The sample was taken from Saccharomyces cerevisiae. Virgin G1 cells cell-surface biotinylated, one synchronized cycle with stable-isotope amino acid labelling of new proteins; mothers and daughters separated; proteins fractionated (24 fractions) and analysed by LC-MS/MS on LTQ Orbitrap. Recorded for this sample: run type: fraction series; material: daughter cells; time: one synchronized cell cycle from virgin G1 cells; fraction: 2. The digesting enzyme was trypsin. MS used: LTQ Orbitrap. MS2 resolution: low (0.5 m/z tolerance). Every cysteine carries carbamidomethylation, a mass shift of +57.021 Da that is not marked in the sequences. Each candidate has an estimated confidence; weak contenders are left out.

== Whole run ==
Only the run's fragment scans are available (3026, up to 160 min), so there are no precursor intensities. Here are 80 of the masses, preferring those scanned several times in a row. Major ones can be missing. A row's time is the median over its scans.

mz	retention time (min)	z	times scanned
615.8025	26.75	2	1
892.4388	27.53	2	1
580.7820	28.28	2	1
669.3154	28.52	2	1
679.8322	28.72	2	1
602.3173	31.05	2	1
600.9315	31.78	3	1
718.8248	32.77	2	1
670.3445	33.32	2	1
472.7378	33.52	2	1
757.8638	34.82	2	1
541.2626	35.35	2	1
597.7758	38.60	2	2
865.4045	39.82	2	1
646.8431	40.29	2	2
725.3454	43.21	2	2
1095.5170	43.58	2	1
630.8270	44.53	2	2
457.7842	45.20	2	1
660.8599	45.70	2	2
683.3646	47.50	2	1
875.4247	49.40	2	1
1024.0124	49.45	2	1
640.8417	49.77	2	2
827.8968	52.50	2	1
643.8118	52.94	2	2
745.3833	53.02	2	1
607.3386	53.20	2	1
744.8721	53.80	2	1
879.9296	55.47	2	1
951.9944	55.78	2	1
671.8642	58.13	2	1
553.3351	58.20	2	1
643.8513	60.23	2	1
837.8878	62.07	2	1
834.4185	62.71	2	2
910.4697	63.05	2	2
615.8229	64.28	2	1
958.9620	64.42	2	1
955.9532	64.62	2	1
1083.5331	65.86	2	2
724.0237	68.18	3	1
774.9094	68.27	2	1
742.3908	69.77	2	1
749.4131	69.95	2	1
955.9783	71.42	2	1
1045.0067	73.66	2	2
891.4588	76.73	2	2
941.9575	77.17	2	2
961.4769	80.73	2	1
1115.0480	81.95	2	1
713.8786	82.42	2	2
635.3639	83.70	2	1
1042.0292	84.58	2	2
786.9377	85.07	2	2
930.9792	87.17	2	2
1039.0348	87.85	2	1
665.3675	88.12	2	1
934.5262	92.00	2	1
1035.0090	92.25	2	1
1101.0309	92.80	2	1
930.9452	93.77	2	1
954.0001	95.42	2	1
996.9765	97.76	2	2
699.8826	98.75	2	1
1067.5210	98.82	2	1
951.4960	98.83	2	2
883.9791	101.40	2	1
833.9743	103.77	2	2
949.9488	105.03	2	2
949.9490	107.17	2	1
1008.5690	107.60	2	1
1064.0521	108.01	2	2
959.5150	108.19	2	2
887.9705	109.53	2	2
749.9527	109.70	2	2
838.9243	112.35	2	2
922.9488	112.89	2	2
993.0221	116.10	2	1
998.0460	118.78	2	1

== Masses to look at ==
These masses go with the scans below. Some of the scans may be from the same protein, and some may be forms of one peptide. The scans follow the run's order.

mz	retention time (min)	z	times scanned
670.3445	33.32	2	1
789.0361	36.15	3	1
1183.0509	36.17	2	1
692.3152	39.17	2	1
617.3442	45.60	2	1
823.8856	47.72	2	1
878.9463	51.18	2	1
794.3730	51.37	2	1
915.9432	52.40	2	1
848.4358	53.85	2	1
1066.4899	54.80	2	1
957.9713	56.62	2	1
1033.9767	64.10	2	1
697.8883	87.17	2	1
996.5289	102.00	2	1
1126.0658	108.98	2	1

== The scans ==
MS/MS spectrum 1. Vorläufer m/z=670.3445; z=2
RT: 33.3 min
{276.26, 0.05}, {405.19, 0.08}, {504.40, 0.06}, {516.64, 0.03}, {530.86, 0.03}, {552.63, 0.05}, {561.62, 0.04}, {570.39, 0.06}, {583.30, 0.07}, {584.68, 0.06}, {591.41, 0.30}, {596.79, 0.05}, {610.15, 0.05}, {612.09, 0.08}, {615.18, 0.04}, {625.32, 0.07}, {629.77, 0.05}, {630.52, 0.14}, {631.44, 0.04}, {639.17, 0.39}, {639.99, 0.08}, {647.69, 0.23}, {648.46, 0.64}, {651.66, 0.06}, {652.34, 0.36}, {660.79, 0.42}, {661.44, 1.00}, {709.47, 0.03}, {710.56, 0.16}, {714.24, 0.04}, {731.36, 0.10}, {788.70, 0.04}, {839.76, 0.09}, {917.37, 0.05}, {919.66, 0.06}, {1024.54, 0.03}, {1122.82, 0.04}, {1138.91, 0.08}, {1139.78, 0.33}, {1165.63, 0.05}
Peptide: LSSFSASMRPTR, probability 85%
Protein: Putative uncharacterized protein YJR023C (YJR023C, P47094)
Peak labels: y2 at 276.26, y10 at 1139.78, y10++ at 570.39, b11 at 1165.63, y10-NH3 at 1122.82, b5-H2O at 504.40, parent-H2O++ at 661.44

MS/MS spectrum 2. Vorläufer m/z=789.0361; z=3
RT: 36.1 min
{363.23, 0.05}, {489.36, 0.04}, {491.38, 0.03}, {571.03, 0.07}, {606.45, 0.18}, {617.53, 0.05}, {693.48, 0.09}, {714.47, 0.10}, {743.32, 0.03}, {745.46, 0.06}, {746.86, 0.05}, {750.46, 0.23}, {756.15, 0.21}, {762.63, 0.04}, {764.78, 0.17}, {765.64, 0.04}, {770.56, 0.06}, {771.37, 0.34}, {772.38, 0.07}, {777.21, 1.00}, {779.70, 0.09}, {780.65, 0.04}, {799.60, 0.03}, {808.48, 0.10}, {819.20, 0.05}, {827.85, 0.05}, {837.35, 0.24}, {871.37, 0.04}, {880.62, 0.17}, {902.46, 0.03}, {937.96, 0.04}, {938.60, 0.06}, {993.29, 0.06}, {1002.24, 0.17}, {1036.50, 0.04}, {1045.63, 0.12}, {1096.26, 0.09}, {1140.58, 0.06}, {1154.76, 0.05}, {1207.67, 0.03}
Peptide: HPEPSPDPIAVADTTSGSDQSTR, probability 99%
Protein: Copper transport protein CTR1 (CTR1, P49573)
Peak labels: y3 at 363.23, y4 at 491.38, y6 at 693.48, y7 at 750.46, y9 at 938.60, y11 at 1154.76, b11 at 1140.58, b11++ at 571.03, b14++ at 714.47, b15++ at 764.78, b16++ at 808.48, b18++ at 880.62, b19++ at 937.96, b20++ at 1002.24, b21++ at 1045.63, b22++ at 1096.26, y12-H2O at 1207.67, b15-H2O++ at 756.15, b16-H2O++ at 799.60, y5 or b12++ at 606.45, y8 or b17++ at 837.35

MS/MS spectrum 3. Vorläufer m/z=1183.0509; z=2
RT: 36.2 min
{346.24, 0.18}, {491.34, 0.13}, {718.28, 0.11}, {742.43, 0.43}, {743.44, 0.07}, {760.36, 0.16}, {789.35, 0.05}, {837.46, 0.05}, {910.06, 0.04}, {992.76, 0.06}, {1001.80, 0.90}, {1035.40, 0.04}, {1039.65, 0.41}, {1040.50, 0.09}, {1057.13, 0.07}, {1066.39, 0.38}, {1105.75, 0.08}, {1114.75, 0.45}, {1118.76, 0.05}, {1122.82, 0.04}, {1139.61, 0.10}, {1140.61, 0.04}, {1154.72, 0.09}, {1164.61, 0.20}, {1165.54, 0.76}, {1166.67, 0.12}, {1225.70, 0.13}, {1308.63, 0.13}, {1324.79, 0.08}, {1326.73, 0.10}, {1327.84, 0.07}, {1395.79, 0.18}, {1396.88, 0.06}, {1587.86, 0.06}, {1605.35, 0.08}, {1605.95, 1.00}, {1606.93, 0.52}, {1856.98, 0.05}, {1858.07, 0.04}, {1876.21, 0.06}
Peptide: HPEPSPDPIAVADTTSGSDQSTR, probability 99%
Protein: Copper transport protein CTR1 (CTR1, P49573)
Peak labels: y4 at 491.34, y8 at 837.46, y10 at 1039.65, y11 at 1154.72, y12 at 1225.70, y13 at 1324.79, y14 at 1395.79, y16 at 1605.95, y20++ at 1001.80, y21++ at 1066.39, y22++ at 1114.75, b7 at 760.36, b13 at 1326.73, y20-H2O++ at 992.76, y21-H2O++ at 1057.13, y22-H2O++ at 1105.75, b7-H2O at 742.43, b11-H2O at 1122.82, b13-H2O at 1308.63, b19-H2O at 1856.98, b3-H2O or y3-NH3 at 346.24, y10 isotope at 1040.50, b13 isotope at 1327.84, y14 isotope at 1396.88, y16 isotope at 1606.93, b19-H2O isotope at 1858.07

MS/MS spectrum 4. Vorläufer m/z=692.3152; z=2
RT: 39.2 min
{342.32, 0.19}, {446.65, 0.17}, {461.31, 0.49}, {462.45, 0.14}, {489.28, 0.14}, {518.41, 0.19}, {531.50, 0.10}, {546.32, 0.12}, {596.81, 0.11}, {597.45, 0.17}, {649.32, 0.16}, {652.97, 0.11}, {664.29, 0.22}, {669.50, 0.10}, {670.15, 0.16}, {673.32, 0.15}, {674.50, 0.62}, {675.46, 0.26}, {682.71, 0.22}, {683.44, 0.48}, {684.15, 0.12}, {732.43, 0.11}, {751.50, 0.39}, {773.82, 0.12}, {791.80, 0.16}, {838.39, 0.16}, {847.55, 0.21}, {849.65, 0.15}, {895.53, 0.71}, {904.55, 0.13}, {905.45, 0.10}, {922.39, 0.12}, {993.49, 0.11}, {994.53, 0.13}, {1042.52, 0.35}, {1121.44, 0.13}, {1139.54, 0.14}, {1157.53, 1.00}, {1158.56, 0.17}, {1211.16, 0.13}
Peptide: IIDFGSSCEEAR, probability 99%
Protein: Dual specificity protein kinase YAK1 (YAK1, P14680)
Peak labels: y5 at 664.29, y6 at 751.50, y7 at 838.39, y8 at 895.53, y9 at 1042.52, y10 at 1157.53, b3 at 342.32, b4 at 489.28, b5 at 546.32, y10-H2O at 1139.54, a4 at 461.31, a5 at 518.41, parent-H2O++ at 683.44, y10 isotope at 1158.56

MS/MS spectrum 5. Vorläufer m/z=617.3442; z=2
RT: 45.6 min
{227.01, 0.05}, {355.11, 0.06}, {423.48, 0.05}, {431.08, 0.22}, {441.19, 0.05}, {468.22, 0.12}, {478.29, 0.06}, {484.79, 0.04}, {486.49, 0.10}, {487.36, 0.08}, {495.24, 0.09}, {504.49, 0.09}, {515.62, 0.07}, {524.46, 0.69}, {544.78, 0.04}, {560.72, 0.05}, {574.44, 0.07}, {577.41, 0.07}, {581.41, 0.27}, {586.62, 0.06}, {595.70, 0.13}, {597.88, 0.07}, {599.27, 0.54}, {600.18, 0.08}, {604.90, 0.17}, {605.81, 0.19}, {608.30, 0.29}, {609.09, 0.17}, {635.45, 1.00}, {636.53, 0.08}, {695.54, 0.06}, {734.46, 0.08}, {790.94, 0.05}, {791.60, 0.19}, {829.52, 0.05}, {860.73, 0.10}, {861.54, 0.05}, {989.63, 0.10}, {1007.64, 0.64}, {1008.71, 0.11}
Peptide: IISEGVPDELR[Label:13C(6)], probability 99%
Protein: RQC trigger complex subunit CUE3 (CUE3, P53137)
Peak labels: y3 at 423.48, y5 at 635.45, y6 at 734.46, y7 at 791.60, y9 at 1007.64, y9++ at 504.49, b6 at 599.27, y9-H2O at 989.63, b6-H2O at 581.41, parent-H2O++ at 608.30, b6 isotope at 600.18, y5 isotope at 636.53, y9 isotope at 1008.71

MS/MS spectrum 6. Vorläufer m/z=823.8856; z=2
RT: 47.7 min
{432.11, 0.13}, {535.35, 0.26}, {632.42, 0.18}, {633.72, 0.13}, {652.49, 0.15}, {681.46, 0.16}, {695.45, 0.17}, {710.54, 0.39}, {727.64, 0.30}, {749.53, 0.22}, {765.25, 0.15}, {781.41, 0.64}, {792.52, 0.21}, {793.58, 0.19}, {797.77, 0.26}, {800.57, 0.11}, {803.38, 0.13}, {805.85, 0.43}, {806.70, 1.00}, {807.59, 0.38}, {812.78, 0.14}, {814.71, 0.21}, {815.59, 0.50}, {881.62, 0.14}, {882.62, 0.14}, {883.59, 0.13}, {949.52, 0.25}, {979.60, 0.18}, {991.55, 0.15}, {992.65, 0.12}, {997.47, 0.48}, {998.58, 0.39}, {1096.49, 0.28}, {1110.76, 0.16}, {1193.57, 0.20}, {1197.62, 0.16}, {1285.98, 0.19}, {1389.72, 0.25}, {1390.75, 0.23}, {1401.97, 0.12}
Peptide: GTGFSSIDTEDENLR[Label:13C(6)], probability 90%
Protein: Dolichyl-phosphate-mannose--protein mannosyltransferase 6 (PMT6, P42934)
Peak labels: y5 at 652.49, y6 at 781.41, y7 at 882.62, y8 at 997.47, y9 at 1110.76, y10 at 1197.62, b8 at 765.25, y8-H2O at 979.60, b5-H2O at 432.11, b7-H2O at 632.42, y8 isotope at 998.58

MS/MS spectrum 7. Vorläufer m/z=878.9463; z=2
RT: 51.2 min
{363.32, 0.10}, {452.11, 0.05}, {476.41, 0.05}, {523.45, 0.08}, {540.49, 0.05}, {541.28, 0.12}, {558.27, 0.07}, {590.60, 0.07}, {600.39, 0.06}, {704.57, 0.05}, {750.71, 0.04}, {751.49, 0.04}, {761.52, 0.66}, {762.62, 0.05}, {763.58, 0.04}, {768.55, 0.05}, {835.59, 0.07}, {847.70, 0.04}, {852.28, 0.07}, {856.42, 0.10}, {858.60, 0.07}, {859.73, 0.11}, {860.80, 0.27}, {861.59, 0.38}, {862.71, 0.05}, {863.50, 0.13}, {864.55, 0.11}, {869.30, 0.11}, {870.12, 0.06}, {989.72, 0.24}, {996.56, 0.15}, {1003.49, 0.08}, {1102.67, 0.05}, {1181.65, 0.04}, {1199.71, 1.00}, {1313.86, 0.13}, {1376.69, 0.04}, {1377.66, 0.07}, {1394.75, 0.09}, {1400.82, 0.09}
Peptide: VGEASNPLLDGNNLSTR, probability 99%
Protein: Transcription initiation factor IIB (SUA7, P29055)
Peak labels: y3 at 363.32, y4 at 476.41, y5 at 590.60, y6 at 704.57, y7 at 761.52, y9 at 989.72, y10 at 1102.67, y11 at 1199.71, y11++ at 600.39, y12 at 1313.86, y13 at 1400.82, b6 at 558.27, b8 at 768.55, b10 at 996.56, b14 at 1394.75, y8-H2O at 858.60, y11-H2O at 1181.65, b6-H2O at 540.49, b6-NH3 at 541.28, b8-NH3 at 751.49, b9-H2O at 863.50, b14-H2O at 1376.69, b14-NH3 at 1377.66, y7 isotope at 762.62

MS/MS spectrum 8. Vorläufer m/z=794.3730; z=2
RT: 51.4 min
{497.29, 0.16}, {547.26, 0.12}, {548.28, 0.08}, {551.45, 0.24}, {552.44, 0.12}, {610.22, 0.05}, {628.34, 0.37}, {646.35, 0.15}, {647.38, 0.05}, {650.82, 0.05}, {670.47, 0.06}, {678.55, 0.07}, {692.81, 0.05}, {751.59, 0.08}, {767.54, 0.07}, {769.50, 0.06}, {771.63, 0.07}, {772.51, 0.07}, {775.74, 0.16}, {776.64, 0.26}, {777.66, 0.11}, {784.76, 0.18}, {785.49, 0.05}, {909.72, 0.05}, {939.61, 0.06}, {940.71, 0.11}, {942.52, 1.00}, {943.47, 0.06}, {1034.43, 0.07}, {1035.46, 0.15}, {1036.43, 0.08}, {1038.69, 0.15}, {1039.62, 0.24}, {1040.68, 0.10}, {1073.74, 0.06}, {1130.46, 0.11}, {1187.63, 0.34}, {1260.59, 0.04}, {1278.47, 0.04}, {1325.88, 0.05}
Peptide: ETGIGGMPADSYVYK, probability 90%
Protein: Protein SIP5 (SIP5, P40210)
Peak labels: y8 at 942.52, y9 at 1073.74, y10 at 1130.46, y11 at 1187.63, y12++ at 650.82, b7 at 646.35, b13 at 1278.47, y13-H2O++ at 670.47, b6-H2O at 497.29, b7-H2O at 628.34, b13-H2O at 1260.59, parent-H2O++ at 785.49, b7 isotope at 647.38, y8 isotope at 943.47

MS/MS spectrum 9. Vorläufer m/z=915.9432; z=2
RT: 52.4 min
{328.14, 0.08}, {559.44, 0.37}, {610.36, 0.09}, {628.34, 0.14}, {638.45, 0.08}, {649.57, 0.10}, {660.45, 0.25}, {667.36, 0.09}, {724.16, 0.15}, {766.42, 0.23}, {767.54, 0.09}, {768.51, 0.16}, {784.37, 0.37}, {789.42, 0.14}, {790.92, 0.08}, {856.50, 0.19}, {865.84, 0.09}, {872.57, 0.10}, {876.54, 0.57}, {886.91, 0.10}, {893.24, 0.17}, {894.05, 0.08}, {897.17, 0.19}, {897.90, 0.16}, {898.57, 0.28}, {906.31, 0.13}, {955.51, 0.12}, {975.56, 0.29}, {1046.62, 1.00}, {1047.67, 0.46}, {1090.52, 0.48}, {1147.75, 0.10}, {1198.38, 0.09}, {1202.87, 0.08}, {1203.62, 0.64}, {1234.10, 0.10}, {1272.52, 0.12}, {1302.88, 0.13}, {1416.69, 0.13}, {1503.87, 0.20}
Peptide: MPVSNVIDVSETPEGEK, probability 99%
Protein: Replication factor C subunit 1 (RFC1, P38630)
Peak labels: y5 at 559.44, y6 at 660.45, y7 at 789.42, y8 at 876.54, y9 at 975.56, y10 at 1090.52, y11 at 1203.62, y12 at 1302.88, y13 at 1416.69, y14 at 1503.87, b3 at 328.14, b6 at 628.34, b8 at 856.50, b9 at 955.51, b12 at 1272.52, b6-H2O at 610.36

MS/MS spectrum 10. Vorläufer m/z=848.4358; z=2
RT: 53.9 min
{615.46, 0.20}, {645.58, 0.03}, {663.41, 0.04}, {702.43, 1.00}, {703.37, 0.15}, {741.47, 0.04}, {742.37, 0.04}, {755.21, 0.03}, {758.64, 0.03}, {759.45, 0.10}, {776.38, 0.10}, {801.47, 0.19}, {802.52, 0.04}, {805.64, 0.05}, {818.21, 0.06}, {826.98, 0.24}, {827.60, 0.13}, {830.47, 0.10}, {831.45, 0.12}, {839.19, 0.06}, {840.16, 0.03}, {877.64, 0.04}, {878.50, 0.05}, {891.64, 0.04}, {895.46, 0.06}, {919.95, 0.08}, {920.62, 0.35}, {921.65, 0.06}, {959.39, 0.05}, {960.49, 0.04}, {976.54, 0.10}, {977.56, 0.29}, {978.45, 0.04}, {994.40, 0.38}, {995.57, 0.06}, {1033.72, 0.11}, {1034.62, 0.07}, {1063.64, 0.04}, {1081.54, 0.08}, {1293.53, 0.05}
Peptide: no reliable match

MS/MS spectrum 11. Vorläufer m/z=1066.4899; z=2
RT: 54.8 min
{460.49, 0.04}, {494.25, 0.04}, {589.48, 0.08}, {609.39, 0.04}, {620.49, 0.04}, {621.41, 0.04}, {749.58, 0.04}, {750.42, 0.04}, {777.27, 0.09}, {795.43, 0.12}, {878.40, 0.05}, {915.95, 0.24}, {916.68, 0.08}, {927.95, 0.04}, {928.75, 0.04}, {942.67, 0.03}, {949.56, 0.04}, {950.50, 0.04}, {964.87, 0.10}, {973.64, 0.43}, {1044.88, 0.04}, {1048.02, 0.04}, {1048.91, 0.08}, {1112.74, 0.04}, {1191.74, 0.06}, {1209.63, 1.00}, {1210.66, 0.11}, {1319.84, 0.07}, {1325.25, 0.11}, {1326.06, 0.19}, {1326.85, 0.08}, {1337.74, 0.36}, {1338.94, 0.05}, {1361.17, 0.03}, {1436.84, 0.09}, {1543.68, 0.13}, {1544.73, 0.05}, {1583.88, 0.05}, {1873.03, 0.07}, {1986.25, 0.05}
Peptide: ADDSCFVKPYMNDETVIK, probability 99%
Protein: [NU+] prion formation protein 1 (NEW1, Q08972)
Peak labels: y4 at 460.49, y5 at 589.48, y8 at 949.56, y9 at 1112.74, y10 at 1209.63, y11 at 1337.74, y12 at 1436.84, y13 at 1583.88, y15++ at 915.95, y16++ at 973.64, b7 at 795.43, b13 at 1543.68, b16 at 1873.03, y10-H2O at 1191.74, y11-H2O at 1319.84, b7-H2O at 777.27, y10 isotope at 1210.66, b13 isotope at 1544.73

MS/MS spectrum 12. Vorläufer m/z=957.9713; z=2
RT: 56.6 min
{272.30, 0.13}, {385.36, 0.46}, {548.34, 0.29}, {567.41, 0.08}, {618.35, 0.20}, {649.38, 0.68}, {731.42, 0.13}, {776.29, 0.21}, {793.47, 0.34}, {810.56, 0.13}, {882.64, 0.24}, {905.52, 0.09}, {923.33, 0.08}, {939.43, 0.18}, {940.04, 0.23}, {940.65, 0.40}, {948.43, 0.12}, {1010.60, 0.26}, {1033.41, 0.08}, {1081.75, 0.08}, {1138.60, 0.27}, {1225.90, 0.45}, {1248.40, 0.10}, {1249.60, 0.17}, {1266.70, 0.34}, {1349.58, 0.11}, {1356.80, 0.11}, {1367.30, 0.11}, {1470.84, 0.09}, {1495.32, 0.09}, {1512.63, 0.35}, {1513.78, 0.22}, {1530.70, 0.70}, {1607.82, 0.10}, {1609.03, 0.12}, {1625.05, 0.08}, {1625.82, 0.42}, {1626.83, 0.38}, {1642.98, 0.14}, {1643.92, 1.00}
Peptide: IDTDNMSGAQNLTYIPR[Label:13C(6)], probability 99%
Protein: Transcription initiation factor IIB (SUA7, P29055)
Peak labels: y7 at 882.64, y8 at 1010.60, y9 at 1081.75, y10 at 1138.60, y11 at 1225.90, y12 at 1356.80, y13 at 1470.84, y14++ at 793.47, b9 at 905.52, b10 at 1033.41

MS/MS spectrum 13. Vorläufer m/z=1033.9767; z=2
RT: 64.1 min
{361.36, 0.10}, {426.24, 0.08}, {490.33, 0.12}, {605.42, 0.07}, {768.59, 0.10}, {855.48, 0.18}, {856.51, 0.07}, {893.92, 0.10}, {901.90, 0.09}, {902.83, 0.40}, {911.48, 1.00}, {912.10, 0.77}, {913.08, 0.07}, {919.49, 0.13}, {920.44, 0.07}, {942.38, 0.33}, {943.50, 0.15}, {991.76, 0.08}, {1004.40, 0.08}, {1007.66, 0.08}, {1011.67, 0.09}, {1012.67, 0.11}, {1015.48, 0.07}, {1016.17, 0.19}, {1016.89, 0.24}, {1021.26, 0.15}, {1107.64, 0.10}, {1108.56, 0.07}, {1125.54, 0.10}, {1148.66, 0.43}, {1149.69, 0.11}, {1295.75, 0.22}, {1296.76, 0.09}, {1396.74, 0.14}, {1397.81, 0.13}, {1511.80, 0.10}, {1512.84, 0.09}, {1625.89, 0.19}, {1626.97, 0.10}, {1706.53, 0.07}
Peptide: MNPVNDTFLSSSYDESVR[Label:13C(6)], probability 90%
Protein: COMPASS component SWD2 (SWD2, P36104)
Peak labels: y10 at 1148.66, y11 at 1295.75, y12 at 1396.74, y13 at 1511.80, y14 at 1625.89, y16++ at 911.48, b8 at 919.49, y16-H2O++ at 902.83, b9-NH3 at 1015.48, b8 isotope at 920.44, y10 isotope at 1149.69, y11 isotope at 1296.76, y12 isotope at 1397.81, y13 isotope at 1512.84, y14 isotope at 1626.97

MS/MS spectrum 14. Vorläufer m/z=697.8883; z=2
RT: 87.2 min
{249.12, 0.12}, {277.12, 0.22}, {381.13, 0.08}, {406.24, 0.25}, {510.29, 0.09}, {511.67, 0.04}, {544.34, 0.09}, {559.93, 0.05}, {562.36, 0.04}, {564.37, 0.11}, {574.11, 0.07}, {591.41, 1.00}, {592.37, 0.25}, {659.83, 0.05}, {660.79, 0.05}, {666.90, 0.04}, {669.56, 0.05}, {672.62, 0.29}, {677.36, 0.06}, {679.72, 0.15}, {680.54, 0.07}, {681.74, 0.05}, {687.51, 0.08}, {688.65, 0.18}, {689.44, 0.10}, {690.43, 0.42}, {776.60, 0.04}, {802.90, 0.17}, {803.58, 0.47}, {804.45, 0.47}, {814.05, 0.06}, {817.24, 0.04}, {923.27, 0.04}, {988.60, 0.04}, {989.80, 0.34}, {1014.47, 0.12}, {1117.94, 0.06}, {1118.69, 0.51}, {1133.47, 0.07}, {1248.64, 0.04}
Peptide: none found

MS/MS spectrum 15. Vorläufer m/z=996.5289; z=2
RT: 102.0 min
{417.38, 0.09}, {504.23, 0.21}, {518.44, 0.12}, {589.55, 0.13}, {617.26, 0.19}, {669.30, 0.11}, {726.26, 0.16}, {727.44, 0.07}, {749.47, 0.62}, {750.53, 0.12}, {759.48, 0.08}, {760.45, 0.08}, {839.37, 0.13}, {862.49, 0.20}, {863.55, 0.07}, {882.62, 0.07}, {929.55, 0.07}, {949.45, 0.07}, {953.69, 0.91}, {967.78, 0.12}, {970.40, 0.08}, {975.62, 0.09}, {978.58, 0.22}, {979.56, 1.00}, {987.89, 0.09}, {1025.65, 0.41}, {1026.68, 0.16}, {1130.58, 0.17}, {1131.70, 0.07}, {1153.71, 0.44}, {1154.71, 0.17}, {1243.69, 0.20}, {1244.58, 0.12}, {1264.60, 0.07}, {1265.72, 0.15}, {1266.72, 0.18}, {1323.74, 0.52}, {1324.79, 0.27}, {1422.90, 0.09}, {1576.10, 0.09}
Peptide: ILLDDVGLQYICATLER, probability 99%
Protein: Protein CAF40 (CAF40, P53829)
Peak labels: y3 at 417.38, y4 at 518.44, y5 at 589.55, y6 at 749.47, y7 at 862.49, y8 at 1025.65, y9 at 1153.71, y10 at 1266.72, y11 at 1323.74, y12 at 1422.90, b6 at 669.30, b7 at 726.26, b8 at 839.37, b9 at 967.78, b10 at 1130.58, b11 at 1243.69, b14 at 1576.10, b9-H2O at 949.45, parent-H2O++ at 987.89, b7 isotope at 727.44, y6 isotope at 750.53, y7 isotope at 863.55, y8 isotope at 1026.68, b10 isotope at 1131.70, y9 isotope at 1154.71, b11 isotope at 1244.58, y11 isotope at 1324.79

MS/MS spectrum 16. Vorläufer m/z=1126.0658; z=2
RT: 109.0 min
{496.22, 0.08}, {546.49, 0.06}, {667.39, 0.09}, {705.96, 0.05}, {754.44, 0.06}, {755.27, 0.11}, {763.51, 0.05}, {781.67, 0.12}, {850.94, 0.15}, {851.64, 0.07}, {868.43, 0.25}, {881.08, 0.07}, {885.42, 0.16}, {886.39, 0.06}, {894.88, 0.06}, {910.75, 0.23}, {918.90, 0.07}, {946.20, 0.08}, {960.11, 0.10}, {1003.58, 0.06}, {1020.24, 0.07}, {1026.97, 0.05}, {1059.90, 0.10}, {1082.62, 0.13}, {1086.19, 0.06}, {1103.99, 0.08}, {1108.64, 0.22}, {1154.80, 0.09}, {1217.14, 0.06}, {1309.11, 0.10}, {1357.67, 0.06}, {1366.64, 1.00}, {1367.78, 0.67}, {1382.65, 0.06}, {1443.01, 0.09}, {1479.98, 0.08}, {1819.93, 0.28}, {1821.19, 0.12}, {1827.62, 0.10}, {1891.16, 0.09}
Peptide: NVFAPNEIPDEMINEILMR[Label:13C(6)], probability 90%
Protein: Uncharacterized protein YMR130W (YMR130W, Q04223)
Peak labels: y5 at 667.39, y6 at 781.67, y9 at 1154.80, y11 at 1366.64, y12 at 1479.98, y15 at 1819.93, y15++ at 910.75, y16 at 1891.16, y16++ at 946.20, b8 at 885.42, b12 at 1357.67, y6-H2O at 763.51, b7-H2O at 754.44, b7-NH3 at 755.27, b8-NH3 at 868.43, b8 isotope at 886.39, y11 isotope at 1367.78

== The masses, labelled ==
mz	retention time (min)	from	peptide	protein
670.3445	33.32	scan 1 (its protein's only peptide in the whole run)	LSSFSASMRPTR	YJR023C (rests on one peptide)
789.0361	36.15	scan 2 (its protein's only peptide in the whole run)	HPEPSPDPIAVADTTSGSDQSTR	CTR1 (rests on one peptide)
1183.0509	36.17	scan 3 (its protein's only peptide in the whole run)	HPEPSPDPIAVADTTSGSDQSTR	CTR1 (rests on one peptide)
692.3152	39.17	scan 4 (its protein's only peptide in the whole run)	IIDFGSSCEEAR	YAK1 (rests on one peptide)
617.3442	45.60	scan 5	IISEGVPDELR[Label:13C(6)]	CUE3
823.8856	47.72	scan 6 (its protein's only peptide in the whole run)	GTGFSSIDTEDENLR[Label:13C(6)]	PMT6 (rests on one peptide)
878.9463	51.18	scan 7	VGEASNPLLDGNNLSTR	SUA7
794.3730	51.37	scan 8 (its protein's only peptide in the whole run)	ETGIGGMPADSYVYK	SIP5 (rests on one peptide)
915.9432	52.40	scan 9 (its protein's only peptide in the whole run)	MPVSNVIDVSETPEGEK	RFC1 (rests on one peptide)
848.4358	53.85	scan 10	unlabelled	-
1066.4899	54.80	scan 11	ADDSCFVKPYMNDETVIK	NEW1
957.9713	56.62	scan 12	IDTDNMSGAQNLTYIPR[Label:13C(6)]	SUA7
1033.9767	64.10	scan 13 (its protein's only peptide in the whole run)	MNPVNDTFLSSSYDESVR[Label:13C(6)]	SWD2 (rests on one peptide)
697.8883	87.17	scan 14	unlabelled	-
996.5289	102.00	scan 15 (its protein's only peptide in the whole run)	ILLDDVGLQYICATLER	CAF40 (rests on one peptide)
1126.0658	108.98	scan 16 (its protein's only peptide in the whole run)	NVFAPNEIPDEMINEILMR[Label:13C(6)]	YMR130W (rests on one peptide)

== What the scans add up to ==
- Scans 7 and 12: 2 peptides of Transcription initiation factor IIB (SUA7, P29055). These scans cover residues 79-95 and 225-241 of its 345 residues.